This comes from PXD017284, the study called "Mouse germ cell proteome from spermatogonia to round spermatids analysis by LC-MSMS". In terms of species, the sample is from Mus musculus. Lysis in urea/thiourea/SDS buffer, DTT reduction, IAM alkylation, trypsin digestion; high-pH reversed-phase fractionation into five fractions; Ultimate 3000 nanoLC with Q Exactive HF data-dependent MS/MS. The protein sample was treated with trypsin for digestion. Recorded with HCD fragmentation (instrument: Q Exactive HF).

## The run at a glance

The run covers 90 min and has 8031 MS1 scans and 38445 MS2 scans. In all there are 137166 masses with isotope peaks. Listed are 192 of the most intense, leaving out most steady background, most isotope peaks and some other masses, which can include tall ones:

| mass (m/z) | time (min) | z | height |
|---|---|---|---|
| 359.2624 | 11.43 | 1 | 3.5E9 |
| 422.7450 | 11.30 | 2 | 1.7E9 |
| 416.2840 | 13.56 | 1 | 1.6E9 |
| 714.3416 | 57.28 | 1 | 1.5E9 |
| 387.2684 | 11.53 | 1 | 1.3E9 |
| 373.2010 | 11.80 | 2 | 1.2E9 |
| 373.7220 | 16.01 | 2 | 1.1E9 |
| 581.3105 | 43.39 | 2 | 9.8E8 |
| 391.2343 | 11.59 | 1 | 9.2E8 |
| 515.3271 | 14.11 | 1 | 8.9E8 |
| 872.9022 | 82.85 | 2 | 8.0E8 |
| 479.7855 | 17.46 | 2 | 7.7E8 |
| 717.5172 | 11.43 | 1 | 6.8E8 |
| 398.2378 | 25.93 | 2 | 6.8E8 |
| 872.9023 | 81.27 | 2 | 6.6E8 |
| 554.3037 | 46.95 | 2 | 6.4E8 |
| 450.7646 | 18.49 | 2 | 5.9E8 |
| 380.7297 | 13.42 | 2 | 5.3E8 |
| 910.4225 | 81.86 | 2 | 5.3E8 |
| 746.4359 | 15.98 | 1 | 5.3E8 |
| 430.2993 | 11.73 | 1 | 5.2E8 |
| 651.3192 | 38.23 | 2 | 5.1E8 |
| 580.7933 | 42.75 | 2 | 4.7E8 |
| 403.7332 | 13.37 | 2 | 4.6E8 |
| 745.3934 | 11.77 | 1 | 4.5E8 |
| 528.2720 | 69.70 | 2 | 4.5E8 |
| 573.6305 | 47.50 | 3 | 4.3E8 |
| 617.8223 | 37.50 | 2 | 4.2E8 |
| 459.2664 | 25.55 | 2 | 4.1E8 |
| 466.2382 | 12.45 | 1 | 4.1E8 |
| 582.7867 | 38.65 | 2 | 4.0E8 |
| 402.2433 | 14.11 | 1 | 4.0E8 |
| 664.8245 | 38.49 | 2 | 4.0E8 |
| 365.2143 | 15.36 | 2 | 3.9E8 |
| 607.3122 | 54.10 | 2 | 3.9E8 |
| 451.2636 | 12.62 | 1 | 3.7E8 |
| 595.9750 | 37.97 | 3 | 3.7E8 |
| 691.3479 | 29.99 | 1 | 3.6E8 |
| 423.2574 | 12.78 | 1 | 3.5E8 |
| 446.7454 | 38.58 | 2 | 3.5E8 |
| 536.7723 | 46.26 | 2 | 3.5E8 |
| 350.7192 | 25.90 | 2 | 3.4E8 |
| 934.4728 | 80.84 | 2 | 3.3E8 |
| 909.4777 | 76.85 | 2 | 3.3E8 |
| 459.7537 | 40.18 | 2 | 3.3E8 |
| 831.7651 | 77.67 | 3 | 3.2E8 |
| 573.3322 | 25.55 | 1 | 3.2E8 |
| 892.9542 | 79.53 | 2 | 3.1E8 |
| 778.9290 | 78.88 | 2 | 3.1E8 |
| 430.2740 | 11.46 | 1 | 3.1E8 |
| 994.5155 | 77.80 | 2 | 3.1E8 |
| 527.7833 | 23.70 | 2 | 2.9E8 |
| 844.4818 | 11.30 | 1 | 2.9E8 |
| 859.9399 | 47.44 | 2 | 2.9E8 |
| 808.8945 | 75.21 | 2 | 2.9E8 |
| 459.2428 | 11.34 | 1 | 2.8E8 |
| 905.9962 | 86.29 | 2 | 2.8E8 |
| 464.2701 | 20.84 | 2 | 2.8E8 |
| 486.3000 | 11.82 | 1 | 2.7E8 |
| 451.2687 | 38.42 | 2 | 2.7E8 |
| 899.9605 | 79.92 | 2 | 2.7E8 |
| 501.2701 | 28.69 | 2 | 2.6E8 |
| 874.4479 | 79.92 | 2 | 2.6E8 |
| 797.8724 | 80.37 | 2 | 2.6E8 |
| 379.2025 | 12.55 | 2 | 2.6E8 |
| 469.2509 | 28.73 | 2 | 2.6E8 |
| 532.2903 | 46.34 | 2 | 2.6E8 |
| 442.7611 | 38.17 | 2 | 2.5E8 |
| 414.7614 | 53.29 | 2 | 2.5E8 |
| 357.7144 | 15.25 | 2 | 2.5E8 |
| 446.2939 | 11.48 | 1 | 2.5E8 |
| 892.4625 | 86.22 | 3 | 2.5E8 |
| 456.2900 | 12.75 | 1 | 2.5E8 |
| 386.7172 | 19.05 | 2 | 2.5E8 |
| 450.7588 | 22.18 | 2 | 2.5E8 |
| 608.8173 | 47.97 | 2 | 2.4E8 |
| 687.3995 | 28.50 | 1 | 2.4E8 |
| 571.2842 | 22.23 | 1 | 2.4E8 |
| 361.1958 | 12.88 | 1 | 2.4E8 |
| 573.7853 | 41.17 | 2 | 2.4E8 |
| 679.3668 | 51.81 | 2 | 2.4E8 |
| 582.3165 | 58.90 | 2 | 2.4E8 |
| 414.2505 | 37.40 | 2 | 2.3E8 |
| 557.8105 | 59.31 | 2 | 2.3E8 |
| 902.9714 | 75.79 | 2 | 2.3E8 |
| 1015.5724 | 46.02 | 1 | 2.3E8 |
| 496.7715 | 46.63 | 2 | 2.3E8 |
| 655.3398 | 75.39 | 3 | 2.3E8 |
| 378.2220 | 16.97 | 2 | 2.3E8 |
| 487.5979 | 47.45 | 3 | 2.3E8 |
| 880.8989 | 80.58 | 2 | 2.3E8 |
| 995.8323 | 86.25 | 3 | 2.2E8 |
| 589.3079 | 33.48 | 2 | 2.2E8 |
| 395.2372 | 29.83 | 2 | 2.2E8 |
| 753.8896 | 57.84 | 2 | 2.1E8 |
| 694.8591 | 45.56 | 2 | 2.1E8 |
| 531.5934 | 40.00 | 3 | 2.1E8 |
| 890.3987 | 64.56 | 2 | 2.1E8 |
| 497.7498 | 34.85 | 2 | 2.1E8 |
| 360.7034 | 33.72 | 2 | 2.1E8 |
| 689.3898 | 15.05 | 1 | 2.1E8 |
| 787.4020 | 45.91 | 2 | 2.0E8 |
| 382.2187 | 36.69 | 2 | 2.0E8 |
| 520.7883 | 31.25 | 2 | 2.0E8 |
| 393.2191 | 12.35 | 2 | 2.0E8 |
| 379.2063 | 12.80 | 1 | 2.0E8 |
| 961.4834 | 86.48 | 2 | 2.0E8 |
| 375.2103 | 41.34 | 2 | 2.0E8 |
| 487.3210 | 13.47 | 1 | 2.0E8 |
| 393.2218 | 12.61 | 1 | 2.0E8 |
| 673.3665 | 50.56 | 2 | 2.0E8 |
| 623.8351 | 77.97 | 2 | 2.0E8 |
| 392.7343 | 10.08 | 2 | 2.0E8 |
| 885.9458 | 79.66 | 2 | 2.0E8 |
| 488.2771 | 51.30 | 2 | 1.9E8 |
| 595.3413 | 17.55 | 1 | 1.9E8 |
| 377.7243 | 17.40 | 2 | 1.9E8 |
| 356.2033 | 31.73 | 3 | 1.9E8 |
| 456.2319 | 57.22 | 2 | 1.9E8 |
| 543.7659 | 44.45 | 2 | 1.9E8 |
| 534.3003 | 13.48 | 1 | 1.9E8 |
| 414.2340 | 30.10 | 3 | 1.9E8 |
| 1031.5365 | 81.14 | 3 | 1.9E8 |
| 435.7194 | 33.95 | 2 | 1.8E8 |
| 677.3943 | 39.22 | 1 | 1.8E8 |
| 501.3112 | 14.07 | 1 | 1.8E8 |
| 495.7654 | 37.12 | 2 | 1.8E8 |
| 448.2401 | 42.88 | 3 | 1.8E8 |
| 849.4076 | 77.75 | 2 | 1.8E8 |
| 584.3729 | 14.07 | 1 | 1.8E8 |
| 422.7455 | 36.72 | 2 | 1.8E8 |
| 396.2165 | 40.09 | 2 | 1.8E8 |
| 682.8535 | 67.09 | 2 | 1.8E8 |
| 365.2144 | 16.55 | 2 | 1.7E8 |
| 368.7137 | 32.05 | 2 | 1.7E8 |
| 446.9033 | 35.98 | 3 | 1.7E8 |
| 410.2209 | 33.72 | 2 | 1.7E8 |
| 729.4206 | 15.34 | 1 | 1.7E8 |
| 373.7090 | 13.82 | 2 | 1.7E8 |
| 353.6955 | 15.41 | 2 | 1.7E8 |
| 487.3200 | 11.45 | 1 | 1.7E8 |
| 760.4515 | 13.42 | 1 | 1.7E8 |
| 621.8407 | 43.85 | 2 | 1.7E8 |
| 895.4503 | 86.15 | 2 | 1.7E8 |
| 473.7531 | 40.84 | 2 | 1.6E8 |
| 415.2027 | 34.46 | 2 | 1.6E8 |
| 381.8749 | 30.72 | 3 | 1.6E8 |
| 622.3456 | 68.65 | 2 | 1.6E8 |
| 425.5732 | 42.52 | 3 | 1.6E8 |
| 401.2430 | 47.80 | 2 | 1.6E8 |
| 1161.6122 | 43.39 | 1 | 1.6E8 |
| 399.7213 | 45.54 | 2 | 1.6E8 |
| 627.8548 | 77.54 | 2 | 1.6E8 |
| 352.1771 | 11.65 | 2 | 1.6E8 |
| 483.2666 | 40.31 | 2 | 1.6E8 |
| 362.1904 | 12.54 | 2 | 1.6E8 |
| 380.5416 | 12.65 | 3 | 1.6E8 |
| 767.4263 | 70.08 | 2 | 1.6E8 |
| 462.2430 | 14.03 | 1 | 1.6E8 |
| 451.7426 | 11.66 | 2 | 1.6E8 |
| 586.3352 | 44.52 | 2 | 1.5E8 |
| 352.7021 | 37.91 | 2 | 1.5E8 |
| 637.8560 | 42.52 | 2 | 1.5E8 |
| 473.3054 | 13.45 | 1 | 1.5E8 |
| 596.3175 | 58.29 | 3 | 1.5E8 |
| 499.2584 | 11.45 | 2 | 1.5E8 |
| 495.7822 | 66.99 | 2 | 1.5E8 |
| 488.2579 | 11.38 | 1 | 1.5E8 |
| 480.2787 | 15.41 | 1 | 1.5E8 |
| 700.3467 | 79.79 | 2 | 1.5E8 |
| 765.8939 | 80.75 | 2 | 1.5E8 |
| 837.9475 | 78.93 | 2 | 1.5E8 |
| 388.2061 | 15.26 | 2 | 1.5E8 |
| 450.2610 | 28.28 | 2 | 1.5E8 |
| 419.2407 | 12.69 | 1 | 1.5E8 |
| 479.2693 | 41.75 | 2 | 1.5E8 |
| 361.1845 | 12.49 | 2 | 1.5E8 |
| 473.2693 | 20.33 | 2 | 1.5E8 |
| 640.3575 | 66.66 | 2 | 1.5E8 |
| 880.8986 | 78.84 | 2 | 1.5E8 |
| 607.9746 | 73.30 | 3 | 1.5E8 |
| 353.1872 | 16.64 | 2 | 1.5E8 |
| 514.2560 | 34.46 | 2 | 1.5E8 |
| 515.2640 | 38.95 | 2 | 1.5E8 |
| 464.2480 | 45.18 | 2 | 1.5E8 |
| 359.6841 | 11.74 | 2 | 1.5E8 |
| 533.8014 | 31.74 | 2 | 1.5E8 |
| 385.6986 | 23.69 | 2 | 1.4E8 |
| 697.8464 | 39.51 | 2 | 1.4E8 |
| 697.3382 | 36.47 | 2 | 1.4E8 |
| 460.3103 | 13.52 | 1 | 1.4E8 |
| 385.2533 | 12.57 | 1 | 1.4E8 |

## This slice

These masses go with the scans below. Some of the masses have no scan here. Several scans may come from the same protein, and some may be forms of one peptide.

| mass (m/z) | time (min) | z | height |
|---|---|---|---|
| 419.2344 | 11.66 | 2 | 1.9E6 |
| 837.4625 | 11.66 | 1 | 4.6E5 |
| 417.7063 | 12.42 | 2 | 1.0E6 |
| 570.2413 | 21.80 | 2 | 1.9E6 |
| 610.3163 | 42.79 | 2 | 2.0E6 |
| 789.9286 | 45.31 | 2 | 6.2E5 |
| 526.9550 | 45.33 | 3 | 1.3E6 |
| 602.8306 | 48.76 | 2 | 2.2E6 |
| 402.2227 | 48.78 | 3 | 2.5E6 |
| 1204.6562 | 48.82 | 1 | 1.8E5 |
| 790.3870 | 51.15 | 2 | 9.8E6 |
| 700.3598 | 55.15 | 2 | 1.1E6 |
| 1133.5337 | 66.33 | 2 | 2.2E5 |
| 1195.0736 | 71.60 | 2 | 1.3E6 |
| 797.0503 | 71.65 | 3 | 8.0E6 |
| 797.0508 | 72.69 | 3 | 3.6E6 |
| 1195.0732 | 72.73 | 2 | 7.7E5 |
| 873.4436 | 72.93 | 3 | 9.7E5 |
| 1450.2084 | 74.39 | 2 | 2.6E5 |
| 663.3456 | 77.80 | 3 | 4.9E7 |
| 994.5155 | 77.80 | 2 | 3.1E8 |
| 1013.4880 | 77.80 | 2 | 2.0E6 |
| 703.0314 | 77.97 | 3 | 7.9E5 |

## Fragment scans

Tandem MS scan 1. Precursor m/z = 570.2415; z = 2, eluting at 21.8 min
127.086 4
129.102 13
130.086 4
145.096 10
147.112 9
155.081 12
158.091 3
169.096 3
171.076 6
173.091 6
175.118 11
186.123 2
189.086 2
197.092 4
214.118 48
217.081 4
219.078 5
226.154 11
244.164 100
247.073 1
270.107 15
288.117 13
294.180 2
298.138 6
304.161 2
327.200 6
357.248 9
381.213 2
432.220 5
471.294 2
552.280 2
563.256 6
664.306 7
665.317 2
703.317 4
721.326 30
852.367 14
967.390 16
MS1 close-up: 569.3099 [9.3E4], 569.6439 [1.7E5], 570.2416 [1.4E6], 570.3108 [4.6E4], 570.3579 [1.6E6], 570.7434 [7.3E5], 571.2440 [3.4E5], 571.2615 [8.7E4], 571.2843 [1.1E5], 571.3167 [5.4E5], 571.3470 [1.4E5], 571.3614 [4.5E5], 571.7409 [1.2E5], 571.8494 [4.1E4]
Plausible peptides: {"ATDMGTMQER": "99%"}
Protein: ATP synthase F(1) complex catalytic subunit beta, mitochondrial (Atp5f1b, P56480)
Identified fragments: 145.096 is a2 | 155.081 is b2-H2O | 158.091 is y1-NH3 | 173.091 is b2 | 175.118 is y1 | 270.107 is b3-H2O | 288.117 is b3 | 304.161 is y2 | 432.220 is y3 | 563.256 is y4 | 664.306 is y5 | 703.317 is y6-H2O | 721.326 is y6 | 852.367 is y7 | 967.390 is y8

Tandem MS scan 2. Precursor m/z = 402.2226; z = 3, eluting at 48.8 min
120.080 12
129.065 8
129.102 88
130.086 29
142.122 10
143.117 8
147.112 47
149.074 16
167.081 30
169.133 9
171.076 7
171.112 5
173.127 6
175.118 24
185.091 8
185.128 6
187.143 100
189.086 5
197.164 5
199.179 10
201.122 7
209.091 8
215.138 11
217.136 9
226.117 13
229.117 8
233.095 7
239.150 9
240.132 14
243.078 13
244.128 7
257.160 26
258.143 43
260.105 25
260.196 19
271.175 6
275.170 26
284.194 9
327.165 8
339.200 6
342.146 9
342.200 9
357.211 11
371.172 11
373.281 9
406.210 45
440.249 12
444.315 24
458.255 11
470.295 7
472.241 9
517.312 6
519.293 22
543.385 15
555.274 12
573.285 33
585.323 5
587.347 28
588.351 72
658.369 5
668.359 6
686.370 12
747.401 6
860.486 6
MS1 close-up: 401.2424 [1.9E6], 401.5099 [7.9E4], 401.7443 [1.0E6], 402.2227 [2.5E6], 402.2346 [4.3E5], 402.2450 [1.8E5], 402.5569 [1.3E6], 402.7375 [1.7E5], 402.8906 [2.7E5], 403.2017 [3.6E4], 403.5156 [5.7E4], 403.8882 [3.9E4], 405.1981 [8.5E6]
Plausible peptides: {"TDKLDLLMQK": "99%"}
Protein: ATP-dependent RNA helicase DDX24 (Ddx24, Q9ESV0)
Identified fragments: 129.102 is y1-H2O | 130.086 is y1-NH3 | 147.112 is y1 | 189.086 is a2 | 257.160 is y2-H2O | 258.143 is y2-NH3 | 275.170 is y2 | 327.165 is b3-H2O | 342.200 is int(LDL) | 357.211 is int(DKL) | 406.210 is y3 | 440.249 is b4-H2O | 458.255 is b4 | 470.295 is int(KLDL) | 472.241 is int(DKLD) | 519.293 is y4 | 555.274 is b5-H2O | 573.285 is b5 | 668.359 is b6-H2O | 686.370 is b6 | 747.401 is y6 | 860.486 is y7

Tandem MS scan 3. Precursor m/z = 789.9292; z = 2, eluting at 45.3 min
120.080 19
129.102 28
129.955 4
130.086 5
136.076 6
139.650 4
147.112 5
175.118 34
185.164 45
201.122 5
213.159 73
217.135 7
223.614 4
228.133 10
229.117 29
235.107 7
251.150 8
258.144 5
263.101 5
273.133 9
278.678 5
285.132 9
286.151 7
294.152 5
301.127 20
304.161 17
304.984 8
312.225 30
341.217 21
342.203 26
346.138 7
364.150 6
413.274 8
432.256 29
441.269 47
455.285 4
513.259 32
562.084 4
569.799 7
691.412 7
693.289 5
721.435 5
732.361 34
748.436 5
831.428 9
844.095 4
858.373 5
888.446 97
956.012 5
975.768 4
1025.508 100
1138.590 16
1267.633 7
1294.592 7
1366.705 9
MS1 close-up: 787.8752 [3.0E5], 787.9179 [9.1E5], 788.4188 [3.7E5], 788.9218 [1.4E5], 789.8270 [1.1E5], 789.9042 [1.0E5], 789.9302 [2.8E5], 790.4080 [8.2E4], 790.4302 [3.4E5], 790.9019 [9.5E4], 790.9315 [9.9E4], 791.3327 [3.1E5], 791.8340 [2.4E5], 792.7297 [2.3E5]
Plausible peptides: {"VIVEIHGVGQDVASR": "99%"}
Protein: 1-phosphatidylinositol 4,5-bisphosphate phosphodiesterase delta-1 (Plcd1, Q8R3B1)
Identified fragments: 175.118 is y1 | 185.164 is a2 | 201.122 is int(VE-CO) | 213.159 is b2 | 229.117 is int(VE) | 251.150 is int(IH) | 258.144 is int(VAS) | 294.152 is int(HGV) | 312.225 is b3 | 342.203 is int(IVE) | 413.274 is a4 | 432.256 is y4 | 441.269 is b4 | 455.285 is int(IVEI) | 513.259 is y10++ | 569.799 is y11++ | 691.412 is b6 | 732.361 is y7 | 748.436 is b7 | 831.428 is y8 | 888.446 is y9 | 1025.508 is y10 | 1138.590 is y11 | 1267.633 is y12 | 1366.705 is y13

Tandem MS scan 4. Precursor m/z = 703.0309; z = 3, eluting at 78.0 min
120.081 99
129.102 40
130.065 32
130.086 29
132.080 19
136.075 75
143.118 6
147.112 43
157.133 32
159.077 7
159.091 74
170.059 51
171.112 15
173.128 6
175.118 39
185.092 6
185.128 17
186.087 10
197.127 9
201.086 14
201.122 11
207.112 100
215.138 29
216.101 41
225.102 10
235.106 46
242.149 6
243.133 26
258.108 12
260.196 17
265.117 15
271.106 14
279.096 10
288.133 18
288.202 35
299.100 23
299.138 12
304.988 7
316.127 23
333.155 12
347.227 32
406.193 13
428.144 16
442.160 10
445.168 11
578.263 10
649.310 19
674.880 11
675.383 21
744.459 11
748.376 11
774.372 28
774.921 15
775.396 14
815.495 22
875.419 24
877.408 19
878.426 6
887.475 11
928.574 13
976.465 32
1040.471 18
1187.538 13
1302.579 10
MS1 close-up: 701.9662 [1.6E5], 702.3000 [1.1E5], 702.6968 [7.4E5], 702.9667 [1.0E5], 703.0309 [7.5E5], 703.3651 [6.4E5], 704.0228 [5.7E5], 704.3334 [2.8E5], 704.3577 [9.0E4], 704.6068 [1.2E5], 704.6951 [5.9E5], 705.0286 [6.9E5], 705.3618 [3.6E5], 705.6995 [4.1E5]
Plausible peptides: {"WEELAEGPEHLAGQLVSLK with an M+1 precursor": "99%"}
Protein: KICSTOR complex protein ITFG2 (Itfg2, Q91WI7)
Identified fragments: 129.102 is y1-H2O | 130.086 is y1-NH3 | 147.112 is y1 | 159.091 is immonium W | 215.138 is y4-NH3++ | 242.149 is int(LAG) | 258.108 is int(AEG) | 260.196 is y2 | 288.133 is a2 | 316.127 is b2 | 347.227 is y3 | 445.168 is b3 | 674.880 is y13++ | 675.383 is y13++ iso1 | 744.459 is y7 | 774.921 is y15++ | 815.495 is y8 | 887.475 is y17-NH3++ | 928.574 is y9

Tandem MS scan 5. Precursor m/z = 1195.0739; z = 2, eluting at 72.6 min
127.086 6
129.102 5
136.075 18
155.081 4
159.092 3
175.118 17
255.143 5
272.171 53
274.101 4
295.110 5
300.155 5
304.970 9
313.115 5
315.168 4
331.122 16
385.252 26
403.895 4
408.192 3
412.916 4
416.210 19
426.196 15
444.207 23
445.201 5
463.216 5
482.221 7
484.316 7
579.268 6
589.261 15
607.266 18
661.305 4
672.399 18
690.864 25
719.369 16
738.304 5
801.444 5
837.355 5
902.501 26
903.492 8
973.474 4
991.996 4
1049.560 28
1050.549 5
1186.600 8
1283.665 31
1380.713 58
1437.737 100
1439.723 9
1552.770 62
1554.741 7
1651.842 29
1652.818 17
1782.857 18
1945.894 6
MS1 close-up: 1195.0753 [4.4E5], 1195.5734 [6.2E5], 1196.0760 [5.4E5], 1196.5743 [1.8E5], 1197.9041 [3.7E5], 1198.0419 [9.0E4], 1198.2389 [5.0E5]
Plausible peptides: {"GSEGLYMVN(deam)GPPHFTESTVLPR": "99%"}
Protein: Eukaryotic translation initiation factor 2A (Eif2a, Q8BJW6)
Identified fragments: 127.086 is int(GP-CO) | 136.075 is immonium Y | 155.081 is int(GP) | 175.118 is y1 | 255.143 is y2-NH3 | 272.171 is y2 | 274.101 is b3 | 295.110 is int(YM) | 300.155 is int(EGL) | 313.115 is b4-H2O | 331.122 is b4 | 385.252 is y3 | 408.192 is int(LYM) | 416.210 is a5 | 426.196 is b5-H2O | 444.207 is b5 | 463.216 is int(EGLY) | 484.316 is y4 | 589.261 is b6-H2O | 607.266 is b6 | 672.399 is y6 | 690.864 is y12++ | 719.369 is y13++ | 738.304 is b7 | 801.444 is y7 | 902.501 is y8 | 973.474 is y17++ | 1049.560 is y9 | 1186.600 is y10 | 1283.665 is y11 | 1380.713 is y12 | 1437.737 is y13 | 1552.770 is y14 | 1651.842 is y15 | 1782.857 is y16

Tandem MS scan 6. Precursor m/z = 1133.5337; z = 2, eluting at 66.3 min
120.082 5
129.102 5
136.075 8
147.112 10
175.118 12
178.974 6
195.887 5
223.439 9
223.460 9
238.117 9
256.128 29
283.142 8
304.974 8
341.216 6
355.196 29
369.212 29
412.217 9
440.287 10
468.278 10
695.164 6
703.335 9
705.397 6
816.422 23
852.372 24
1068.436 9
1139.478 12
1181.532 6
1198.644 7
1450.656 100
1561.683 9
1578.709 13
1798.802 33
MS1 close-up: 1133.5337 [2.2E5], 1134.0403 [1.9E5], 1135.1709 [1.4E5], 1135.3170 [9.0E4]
Plausible peptides: {"IPSAVGYQPTLATDMGTMQER": "90%"}
Protein: ATP synthase F(1) complex catalytic subunit beta, mitochondrial (Atp5f1b, P56480)
Identified fragments: 136.075 is immonium Y | 175.118 is y1 | 238.117 is int(PSA-H2O) | 256.128 is int(PSA) | 341.216 is a4 | 355.196 is int(PSAV) | 369.212 is b4 | 412.217 is int(PSAVG) | 440.287 is a5 | 468.278 is b5 | 816.422 is b8 | 852.372 is y7 | 1068.436 is y9 | 1139.478 is y10 | 1198.644 is b12 | 1450.656 is y13 | 1561.683 is y14-NH3 | 1578.709 is y14 | 1798.802 is y16

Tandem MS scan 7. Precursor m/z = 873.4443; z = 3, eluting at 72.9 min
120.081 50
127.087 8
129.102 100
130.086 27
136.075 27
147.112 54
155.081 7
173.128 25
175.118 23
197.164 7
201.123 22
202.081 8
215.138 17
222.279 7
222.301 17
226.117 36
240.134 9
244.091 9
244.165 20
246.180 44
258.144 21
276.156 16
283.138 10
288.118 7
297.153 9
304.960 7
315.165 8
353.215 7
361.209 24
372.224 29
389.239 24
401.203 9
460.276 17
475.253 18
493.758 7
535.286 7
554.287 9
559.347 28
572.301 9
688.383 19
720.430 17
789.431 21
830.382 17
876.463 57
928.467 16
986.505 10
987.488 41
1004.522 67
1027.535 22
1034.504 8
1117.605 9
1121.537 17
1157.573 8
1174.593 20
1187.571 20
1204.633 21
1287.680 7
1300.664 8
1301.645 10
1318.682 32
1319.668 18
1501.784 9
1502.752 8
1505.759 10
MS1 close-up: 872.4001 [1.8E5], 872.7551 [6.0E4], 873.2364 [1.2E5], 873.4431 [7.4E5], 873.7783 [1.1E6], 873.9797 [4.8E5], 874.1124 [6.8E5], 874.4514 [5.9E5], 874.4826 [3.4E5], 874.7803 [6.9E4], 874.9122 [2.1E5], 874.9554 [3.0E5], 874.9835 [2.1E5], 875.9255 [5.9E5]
Plausible peptides: {"LSGPQAFDKNEINSIQSTEGLLEK": "99%"}
Protein: Mediator of RNA polymerase II transcription subunit 17 (Med17, Q8VCD5)
Identified fragments: 120.081 is immonium F | 127.087 is int(GP-CO) | 129.102 is y1-H2O | 130.086 is y1-NH3 | 147.112 is y1 | 155.081 is int(GP) | 173.128 is a2 | 201.123 is b2 | 202.081 is int(NS) | 226.117 is int(PQ) | 240.134 is b3-H2O | 244.091 is int(NE) | 258.144 is b3 | 276.156 is y2 | 283.138 is int(GPQ) | 288.118 is int(TEG) | 297.153 is int(PQA) | 315.165 is int(INS) | 389.239 is y3 | 401.203 is int(TEGL) | 493.758 is y9-H2O++ | 554.287 is b6 | 559.347 is y5 | 688.383 is y6 | 789.431 is y7 | 876.463 is y8 | 986.505 is y9-H2O | 987.488 is y9-NH3 | 1004.522 is y9 | 1117.605 is y10 | 1187.571 is b11 | 1204.633 is y11 | 1300.664 is b12 | 1301.645 is y12-NH3 | 1318.682 is y12

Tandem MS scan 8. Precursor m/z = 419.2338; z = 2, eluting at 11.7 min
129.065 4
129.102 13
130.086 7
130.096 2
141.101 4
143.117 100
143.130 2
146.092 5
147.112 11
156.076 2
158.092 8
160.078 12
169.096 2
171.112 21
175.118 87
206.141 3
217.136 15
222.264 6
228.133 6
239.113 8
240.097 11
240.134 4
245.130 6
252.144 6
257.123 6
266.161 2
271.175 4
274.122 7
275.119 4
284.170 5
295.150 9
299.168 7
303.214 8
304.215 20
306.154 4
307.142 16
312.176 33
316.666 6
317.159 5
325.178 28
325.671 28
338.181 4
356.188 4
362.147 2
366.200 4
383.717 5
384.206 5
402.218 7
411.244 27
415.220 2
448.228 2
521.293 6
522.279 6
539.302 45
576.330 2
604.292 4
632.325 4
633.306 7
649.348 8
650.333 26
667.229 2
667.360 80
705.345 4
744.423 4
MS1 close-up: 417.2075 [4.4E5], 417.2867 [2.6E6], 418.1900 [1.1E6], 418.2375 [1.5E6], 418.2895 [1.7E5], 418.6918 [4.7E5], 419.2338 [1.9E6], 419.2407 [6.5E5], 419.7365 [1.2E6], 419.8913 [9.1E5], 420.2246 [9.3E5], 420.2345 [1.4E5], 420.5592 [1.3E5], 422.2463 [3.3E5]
Plausible peptides: {"AVQQVHR": "99%"}
Protein: Proteasome maturation protein (Pomp, Q9CQT5)
Identified fragments: 143.117 is a2 | 158.092 is y1-NH3 | 171.112 is b2 | 175.118 is y1 | 228.133 is int(VQ) | 257.123 is int(QQ) | 271.175 is a3 | 295.150 is y2-NH3 | 299.168 is b3 | 312.176 is y2 | 325.671 is y5-NH3++ | 356.188 is int(VQQ) | 383.717 is y6++ | 411.244 is y3 | 521.293 is y4-H2O | 522.279 is y4-NH3 | 539.302 is y4 | 650.333 is y5-NH3 | 667.360 is y5

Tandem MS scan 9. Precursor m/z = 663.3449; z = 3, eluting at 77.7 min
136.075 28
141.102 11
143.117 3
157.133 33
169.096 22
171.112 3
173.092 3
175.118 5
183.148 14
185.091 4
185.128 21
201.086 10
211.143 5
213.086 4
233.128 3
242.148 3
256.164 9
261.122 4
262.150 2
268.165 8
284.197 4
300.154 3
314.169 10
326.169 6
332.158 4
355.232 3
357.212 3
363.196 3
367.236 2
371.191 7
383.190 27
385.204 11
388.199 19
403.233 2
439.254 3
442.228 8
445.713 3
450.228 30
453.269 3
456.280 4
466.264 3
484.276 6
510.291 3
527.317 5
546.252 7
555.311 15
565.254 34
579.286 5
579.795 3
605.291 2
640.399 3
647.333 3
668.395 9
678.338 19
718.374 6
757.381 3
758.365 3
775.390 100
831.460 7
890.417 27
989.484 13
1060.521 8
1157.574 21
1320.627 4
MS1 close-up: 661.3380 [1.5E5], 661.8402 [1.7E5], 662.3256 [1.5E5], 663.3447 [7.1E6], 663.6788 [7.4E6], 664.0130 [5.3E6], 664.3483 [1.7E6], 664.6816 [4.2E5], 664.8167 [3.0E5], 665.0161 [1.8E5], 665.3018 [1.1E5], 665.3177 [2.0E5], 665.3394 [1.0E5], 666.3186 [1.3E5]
Plausible peptides: {"AIAELGIYPAVDPLDSTSR": "98%"}
Protein: ATP synthase F(1) complex catalytic subunit beta, mitochondrial (Atp5f1b, P56480)
Identified fragments: 136.075 is immonium Y | 141.102 is int(PA-CO) | 143.117 is int(LG-CO) | 157.133 is a2 | 169.096 is int(PA) | 171.112 is int(LG) | 173.092 is int(AE-CO) | 175.118 is y1 | 183.148 is int(PL-CO) | 185.091 is int(DP-CO) | 185.128 is b2 | 201.086 is int(AE) | 211.143 is int(PL) | 213.086 is int(DP) | 233.128 is int(YP-CO) | 256.164 is b3 | 261.122 is int(YP) | 262.150 is y2 | 268.165 is int(PAV) | 284.197 is int(LGI) | 300.154 is int(ELG) | 314.169 is int(IAE) | 326.169 is int(DPL) | 332.158 is int(YPA) | 357.212 is a4 | 363.196 is y3 | 371.191 is int(AELG) | 383.190 is int(PAVD) | 385.204 is b4 | 388.199 is y7++ | 445.713 is y8++ | 450.228 is y4 | 527.317 is a6 | 555.311 is b6 | 565.254 is y5 | 579.286 is y11++ | 640.399 is a7 | 668.395 is b7 | 678.338 is y6 | 757.381 is y7-H2O | 758.365 is y7-NH3 | 775.390 is y7 | 831.460 is b8 | 890.417 is y8 | 989.484 is y9 | 1060.521 is y10 | 1157.574 is y11 | 1320.627 is y12

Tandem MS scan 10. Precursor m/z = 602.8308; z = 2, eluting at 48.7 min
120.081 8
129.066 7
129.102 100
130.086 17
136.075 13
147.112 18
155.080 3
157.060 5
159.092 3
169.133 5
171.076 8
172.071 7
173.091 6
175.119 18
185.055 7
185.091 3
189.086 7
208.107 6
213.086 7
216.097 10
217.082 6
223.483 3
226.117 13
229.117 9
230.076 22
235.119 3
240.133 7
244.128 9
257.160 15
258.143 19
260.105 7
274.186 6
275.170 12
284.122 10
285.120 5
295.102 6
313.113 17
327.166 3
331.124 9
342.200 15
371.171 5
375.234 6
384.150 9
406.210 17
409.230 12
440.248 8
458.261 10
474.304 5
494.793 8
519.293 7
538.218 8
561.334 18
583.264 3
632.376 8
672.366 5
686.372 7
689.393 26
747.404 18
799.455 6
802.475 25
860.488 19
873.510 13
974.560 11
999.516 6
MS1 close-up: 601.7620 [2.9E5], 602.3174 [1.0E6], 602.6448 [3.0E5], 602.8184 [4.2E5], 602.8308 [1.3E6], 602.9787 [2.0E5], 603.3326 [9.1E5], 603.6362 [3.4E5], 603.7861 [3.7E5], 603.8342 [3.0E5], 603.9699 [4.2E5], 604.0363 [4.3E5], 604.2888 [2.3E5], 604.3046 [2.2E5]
The same neutral mass as scan 2, in a different charge state and at about the same time. Recurring here: that scan's b4, b6, y1, y2, y3, y4, y6 and y7.
Plausible peptides: {"TDKLDLLMQK": "99%"}
Protein: ATP-dependent RNA helicase DDX24 (Ddx24, Q9ESV0)
Identified fragments: 129.102 is y1-H2O | 130.086 is y1-NH3 | 147.112 is y1 | 189.086 is a2 | 217.082 is b2 | 257.160 is y2-H2O | 258.143 is y2-NH3 | 275.170 is y2 | 327.166 is b3-H2O | 342.200 is int(LDL) | 406.210 is y3 | 440.248 is b4-H2O | 458.261 is b4 | 494.793 is y8++ | 519.293 is y4 | 632.376 is y5 | 686.372 is b6 | 747.404 is y6 | 799.455 is b7 | 860.488 is y7

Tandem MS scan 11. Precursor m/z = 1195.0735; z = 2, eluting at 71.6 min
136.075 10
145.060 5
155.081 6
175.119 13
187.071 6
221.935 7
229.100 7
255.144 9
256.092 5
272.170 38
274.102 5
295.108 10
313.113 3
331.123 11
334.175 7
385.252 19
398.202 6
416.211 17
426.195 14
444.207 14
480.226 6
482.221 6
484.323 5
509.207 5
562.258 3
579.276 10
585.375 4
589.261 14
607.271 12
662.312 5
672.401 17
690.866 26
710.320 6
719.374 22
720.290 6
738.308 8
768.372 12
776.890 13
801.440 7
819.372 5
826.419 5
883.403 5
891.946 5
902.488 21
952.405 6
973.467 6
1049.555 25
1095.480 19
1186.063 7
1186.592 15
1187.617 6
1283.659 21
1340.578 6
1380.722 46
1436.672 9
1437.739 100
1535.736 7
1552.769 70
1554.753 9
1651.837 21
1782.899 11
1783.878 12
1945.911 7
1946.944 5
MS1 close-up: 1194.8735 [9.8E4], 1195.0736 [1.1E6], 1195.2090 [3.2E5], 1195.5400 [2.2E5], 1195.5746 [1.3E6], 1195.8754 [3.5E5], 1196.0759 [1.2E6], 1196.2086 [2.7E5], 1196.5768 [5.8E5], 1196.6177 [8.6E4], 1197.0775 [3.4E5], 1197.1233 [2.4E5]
The same precursor as scan 5. Shared peaks include that scan's y11, y12, y12++, y13, y13++, y14, y15 and y17++.
Plausible peptides: {"GSEGLYMVN(deam)GPPHFTESTVLPR": "99%"}
Protein: Eukaryotic translation initiation factor 2A (Eif2a, Q8BJW6)
Identified fragments: 136.075 is immonium Y | 145.060 is b2 | 155.081 is int(GP) | 175.119 is y1 | 187.071 is int(EG) | 255.144 is y2-NH3 | 256.092 is b3-H2O | 272.170 is y2 | 274.102 is b3 | 295.108 is int(YM) | 313.113 is b4-H2O | 331.123 is b4 | 334.175 is int(GLY) | 385.252 is y3 | 416.211 is a5 | 426.195 is b5-H2O | 444.207 is b5 | 484.323 is y4 | 509.207 is int(YMVN(deam)) | 579.276 is a6 | 585.375 is y5 | 589.261 is b6-H2O | 607.271 is b6 | 672.401 is y6 | 690.866 is y12++ | 719.374 is y13++ | 720.290 is b7-H2O | 738.308 is b7 | 768.372 is y14-NH3++ | 776.890 is y14++ | 801.440 is y7 | 819.372 is b8-H2O | 826.419 is y15++ | 891.946 is y16++ | 902.488 is y8 | 952.405 is b9 | 973.467 is y17++ | 1049.555 is y9 | 1186.063 is parent-H2O++ | 1283.659 is y11 | 1340.578 is b13 | 1380.722 is y12 | 1437.739 is y13 | 1535.736 is y14-NH3 | 1552.769 is y14 | 1651.837 is y15 | 1782.899 is y16 | 1945.911 is y17

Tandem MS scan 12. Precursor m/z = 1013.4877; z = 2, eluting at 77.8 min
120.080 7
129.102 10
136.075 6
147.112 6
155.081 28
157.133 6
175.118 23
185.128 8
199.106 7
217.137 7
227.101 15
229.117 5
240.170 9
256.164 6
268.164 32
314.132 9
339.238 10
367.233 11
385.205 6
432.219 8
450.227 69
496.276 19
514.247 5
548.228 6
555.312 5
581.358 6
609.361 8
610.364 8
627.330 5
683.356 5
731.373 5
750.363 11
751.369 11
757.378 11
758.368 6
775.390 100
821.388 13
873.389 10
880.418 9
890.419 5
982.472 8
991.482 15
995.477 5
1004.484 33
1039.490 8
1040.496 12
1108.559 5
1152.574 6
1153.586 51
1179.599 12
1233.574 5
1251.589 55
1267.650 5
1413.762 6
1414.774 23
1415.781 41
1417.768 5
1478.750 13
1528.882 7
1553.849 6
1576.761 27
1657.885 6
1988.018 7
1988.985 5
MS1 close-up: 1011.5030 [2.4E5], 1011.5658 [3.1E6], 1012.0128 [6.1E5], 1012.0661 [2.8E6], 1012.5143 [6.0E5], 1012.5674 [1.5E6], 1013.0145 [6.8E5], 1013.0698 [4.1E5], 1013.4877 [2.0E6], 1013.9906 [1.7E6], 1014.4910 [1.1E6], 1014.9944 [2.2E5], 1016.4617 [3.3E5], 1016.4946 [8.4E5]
Plausible peptides: no reliable match

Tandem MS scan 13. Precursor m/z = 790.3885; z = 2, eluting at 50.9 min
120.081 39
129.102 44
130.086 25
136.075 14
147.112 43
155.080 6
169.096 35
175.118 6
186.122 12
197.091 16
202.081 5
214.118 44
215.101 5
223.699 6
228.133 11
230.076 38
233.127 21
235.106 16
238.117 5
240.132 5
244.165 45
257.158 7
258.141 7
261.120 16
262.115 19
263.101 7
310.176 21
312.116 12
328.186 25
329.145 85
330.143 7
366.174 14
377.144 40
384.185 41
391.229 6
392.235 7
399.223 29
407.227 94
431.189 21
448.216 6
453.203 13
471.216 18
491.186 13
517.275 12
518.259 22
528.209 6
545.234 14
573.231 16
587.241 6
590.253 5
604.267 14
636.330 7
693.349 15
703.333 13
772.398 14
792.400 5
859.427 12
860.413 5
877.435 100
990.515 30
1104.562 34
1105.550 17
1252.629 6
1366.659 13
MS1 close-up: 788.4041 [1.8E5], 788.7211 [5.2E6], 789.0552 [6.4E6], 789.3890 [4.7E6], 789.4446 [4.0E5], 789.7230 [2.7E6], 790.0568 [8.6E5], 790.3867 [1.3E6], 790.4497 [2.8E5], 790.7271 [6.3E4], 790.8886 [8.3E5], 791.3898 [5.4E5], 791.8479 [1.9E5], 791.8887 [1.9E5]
Plausible peptides: {"VNDFNLSPGTQPYK": "99%"}
Protein: Eukaryotic translation initiation factor 2A (Eif2a, Q8BJW6)
Identified fragments: 120.081 is immonium F | 129.102 is y1-H2O | 130.086 is y1-NH3 | 136.075 is immonium Y | 147.112 is y1 | 155.080 is int(PG) | 186.122 is a2 | 197.091 is b2-NH3 | 202.081 is int(ND-CO) | 214.118 is b2 | 228.133 is int(NL) | 230.076 is int(ND) | 233.127 is int(PY-CO) | 235.106 is int(DF-CO) | 261.120 is int(PY) | 262.115 is int(FN) | 263.101 is int(DF) | 310.176 is y2 | 312.116 is b3-NH3 | 329.145 is b3 | 377.144 is int(NDF) | 384.185 is int(PGTQ) | 407.227 is y3 | 491.186 is int(NDFN) | 517.275 is y4-H2O | 518.259 is y4-NH3 | 573.231 is b5-NH3 | 590.253 is b5 | 636.330 is y5 | 693.349 is y6 | 703.333 is b6 | 772.398 is y7-H2O | 859.427 is y8-H2O | 860.413 is y8-NH3 | 877.435 is y8 | 990.515 is y9 | 1104.562 is y10 | 1366.659 is y12

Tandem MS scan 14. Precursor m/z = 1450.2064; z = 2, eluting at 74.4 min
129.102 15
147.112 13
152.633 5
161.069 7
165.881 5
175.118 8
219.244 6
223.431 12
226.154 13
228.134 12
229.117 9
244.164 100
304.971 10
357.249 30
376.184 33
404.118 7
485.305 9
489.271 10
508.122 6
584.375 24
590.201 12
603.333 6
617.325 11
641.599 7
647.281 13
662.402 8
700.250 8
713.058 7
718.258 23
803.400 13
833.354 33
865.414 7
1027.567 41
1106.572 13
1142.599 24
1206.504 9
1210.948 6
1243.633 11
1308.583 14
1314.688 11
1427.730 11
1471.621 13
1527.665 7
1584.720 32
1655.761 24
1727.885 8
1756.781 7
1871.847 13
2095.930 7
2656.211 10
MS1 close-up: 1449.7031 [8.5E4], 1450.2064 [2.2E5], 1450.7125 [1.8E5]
Plausible peptides: {"TGASYYGEQTLHYIATN(deam)GESAVVQLPK with an M+1 precursor": "90%"}
Protein: Eukaryotic translation initiation factor 2A (Eif2a, Q8BJW6)
Identified fragments: 129.102 is y1-H2O | 147.112 is y1 | 226.154 is y2-H2O | 228.134 is int(VQ) | 244.164 is y2 | 357.249 is y3 | 485.305 is y4 | 584.375 is y5 | 1027.567 is y10 | 1142.599 is y11 | 1243.633 is y12 | 1308.583 is b12 | 1314.688 is y13 | 1471.621 is b13 | 1584.720 is b14 | 1655.761 is b15 | 1727.885 is y16 | 1756.781 is b16 | 1871.847 is b17

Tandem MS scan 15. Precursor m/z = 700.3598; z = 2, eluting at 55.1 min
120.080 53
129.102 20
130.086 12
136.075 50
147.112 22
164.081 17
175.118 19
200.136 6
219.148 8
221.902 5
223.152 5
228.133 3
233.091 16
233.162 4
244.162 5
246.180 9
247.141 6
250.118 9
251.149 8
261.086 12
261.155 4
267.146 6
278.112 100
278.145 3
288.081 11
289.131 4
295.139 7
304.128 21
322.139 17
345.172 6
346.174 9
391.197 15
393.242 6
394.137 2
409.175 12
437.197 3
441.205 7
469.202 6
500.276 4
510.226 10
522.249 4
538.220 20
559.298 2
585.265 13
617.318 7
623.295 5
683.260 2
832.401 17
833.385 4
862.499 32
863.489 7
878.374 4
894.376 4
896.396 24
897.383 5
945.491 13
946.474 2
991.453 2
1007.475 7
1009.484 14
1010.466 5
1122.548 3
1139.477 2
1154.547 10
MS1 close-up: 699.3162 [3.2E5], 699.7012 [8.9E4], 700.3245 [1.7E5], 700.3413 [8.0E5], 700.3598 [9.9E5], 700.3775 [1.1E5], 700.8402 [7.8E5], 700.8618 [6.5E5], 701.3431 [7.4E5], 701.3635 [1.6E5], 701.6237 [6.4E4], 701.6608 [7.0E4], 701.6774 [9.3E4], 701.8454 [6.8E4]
Plausible peptides: {"N(deam)GDLHPSATLFVK": "98%"}
Protein: 1-phosphatidylinositol 4,5-bisphosphate phosphodiesterase delta-1 (Plcd1, Q8R3B1)
Identified fragments: 120.080 is immonium F | 129.102 is y1-H2O | 130.086 is y1-NH3 | 147.112 is y1 | 246.180 is y2 | 288.081 is b3 | 510.226 is a5 | 538.220 is b5 | 862.499 is y8 | 1007.475 is b10 | 1154.547 is b11

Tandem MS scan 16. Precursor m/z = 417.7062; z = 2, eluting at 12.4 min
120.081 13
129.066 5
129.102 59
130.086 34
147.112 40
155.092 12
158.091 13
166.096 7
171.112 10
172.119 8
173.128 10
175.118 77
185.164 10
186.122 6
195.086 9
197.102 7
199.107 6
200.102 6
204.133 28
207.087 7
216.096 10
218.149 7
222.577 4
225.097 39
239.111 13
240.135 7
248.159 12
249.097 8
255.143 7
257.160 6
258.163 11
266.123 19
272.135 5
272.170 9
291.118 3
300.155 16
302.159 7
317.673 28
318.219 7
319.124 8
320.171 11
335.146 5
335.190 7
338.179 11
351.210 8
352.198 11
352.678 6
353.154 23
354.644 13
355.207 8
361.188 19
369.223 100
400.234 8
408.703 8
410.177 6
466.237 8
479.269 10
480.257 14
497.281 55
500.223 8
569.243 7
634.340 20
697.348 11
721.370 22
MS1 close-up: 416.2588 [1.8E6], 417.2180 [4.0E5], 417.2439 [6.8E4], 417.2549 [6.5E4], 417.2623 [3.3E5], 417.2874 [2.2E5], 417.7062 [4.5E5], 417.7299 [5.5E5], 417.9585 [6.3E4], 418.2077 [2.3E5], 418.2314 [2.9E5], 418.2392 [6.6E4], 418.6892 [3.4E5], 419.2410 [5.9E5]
Plausible peptides: {"HTNFSTK": "99%"}
Protein: Glutamine synthetase (Glul, P15105)
Identified fragments: 120.081 is immonium F | 129.102 is y1-H2O | 130.086 is y1-NH3 | 147.112 is y1 | 239.111 is b2 | 248.159 is y2 | 335.146 is b3-H2O | 335.190 is y3 | 353.154 is b3 | 408.703 is parent-H2O++ | 500.223 is b4 | 569.243 is b5-H2O | 697.348 is y6

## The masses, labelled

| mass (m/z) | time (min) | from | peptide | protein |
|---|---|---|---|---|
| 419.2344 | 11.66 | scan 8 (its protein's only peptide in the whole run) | AVQQVHR | Pomp (rests on one peptide) |
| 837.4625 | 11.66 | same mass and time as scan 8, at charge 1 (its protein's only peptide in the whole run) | AVQQVHR | Pomp (rests on one peptide) |
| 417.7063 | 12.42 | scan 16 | HTNFSTK | Glul |
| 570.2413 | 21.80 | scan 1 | ATDMGTMQER | Atp5f1b |
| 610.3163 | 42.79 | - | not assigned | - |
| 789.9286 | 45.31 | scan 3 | VIVEIHGVGQDVASR | Plcd1 |
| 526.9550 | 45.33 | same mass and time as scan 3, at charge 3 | VIVEIHGVGQDVASR | Plcd1 |
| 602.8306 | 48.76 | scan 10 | TDKLDLLMQK | Ddx24 |
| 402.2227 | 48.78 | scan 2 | TDKLDLLMQK | Ddx24 |
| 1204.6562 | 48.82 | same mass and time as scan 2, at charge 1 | TDKLDLLMQK | Ddx24 |
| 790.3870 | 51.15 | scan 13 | VNDFNLSPGTQPYK | Eif2a |
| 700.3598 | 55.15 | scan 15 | N(deam)GDLHPSATLFVK | Plcd1 |
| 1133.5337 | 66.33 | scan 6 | IPSAVGYQPTLATDMGTMQER | Atp5f1b |
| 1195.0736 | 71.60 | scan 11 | GSEGLYMVN(deam)GPPHFTESTVLPR | Eif2a |
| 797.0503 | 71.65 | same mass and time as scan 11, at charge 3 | GSEGLYMVN(deam)GPPHFTESTVLPR | Eif2a |
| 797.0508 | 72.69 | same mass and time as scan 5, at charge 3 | GSEGLYMVN(deam)GPPHFTESTVLPR | Eif2a |
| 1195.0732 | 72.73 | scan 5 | GSEGLYMVN(deam)GPPHFTESTVLPR | Eif2a |
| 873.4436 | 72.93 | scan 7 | LSGPQAFDKNEINSIQSTEGLLEK | Med17 |
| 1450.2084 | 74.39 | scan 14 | TGASYYGEQTLHYIATN(deam)GESAVVQLPK with an M+1 precursor | Eif2a |
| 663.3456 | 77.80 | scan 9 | AIAELGIYPAVDPLDSTSR | Atp5f1b |
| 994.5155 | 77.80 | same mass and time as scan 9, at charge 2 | AIAELGIYPAVDPLDSTSR | Atp5f1b |
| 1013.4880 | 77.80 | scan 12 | not assigned | - |
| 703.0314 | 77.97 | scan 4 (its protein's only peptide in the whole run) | WEELAEGPEHLAGQLVSLK with an M+1 precursor | Itfg2 (rests on one peptide) |

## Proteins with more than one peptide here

- Scans 1, 6 and 9: 3 peptides of ATP synthase F(1) complex catalytic subunit beta, mitochondrial (Atp5f1b, P56480). These scans cover residues 325-345 and 388-406 of its 529 residues.
- Scans 3 and 15: 2 peptides of 1-phosphatidylinositol 4,5-bisphosphate phosphodiesterase delta-1 (Plcd1, Q8R3B1). These scans cover residues 656-670 and 739-751 of its 756 residues.
- Scans 5, 11, 13 and 14: 3 peptides of Eukaryotic translation initiation factor 2A (Eif2a, Q8BJW6). These scans cover residues 12-33, 170-183 and 246-272 of its 581 residues.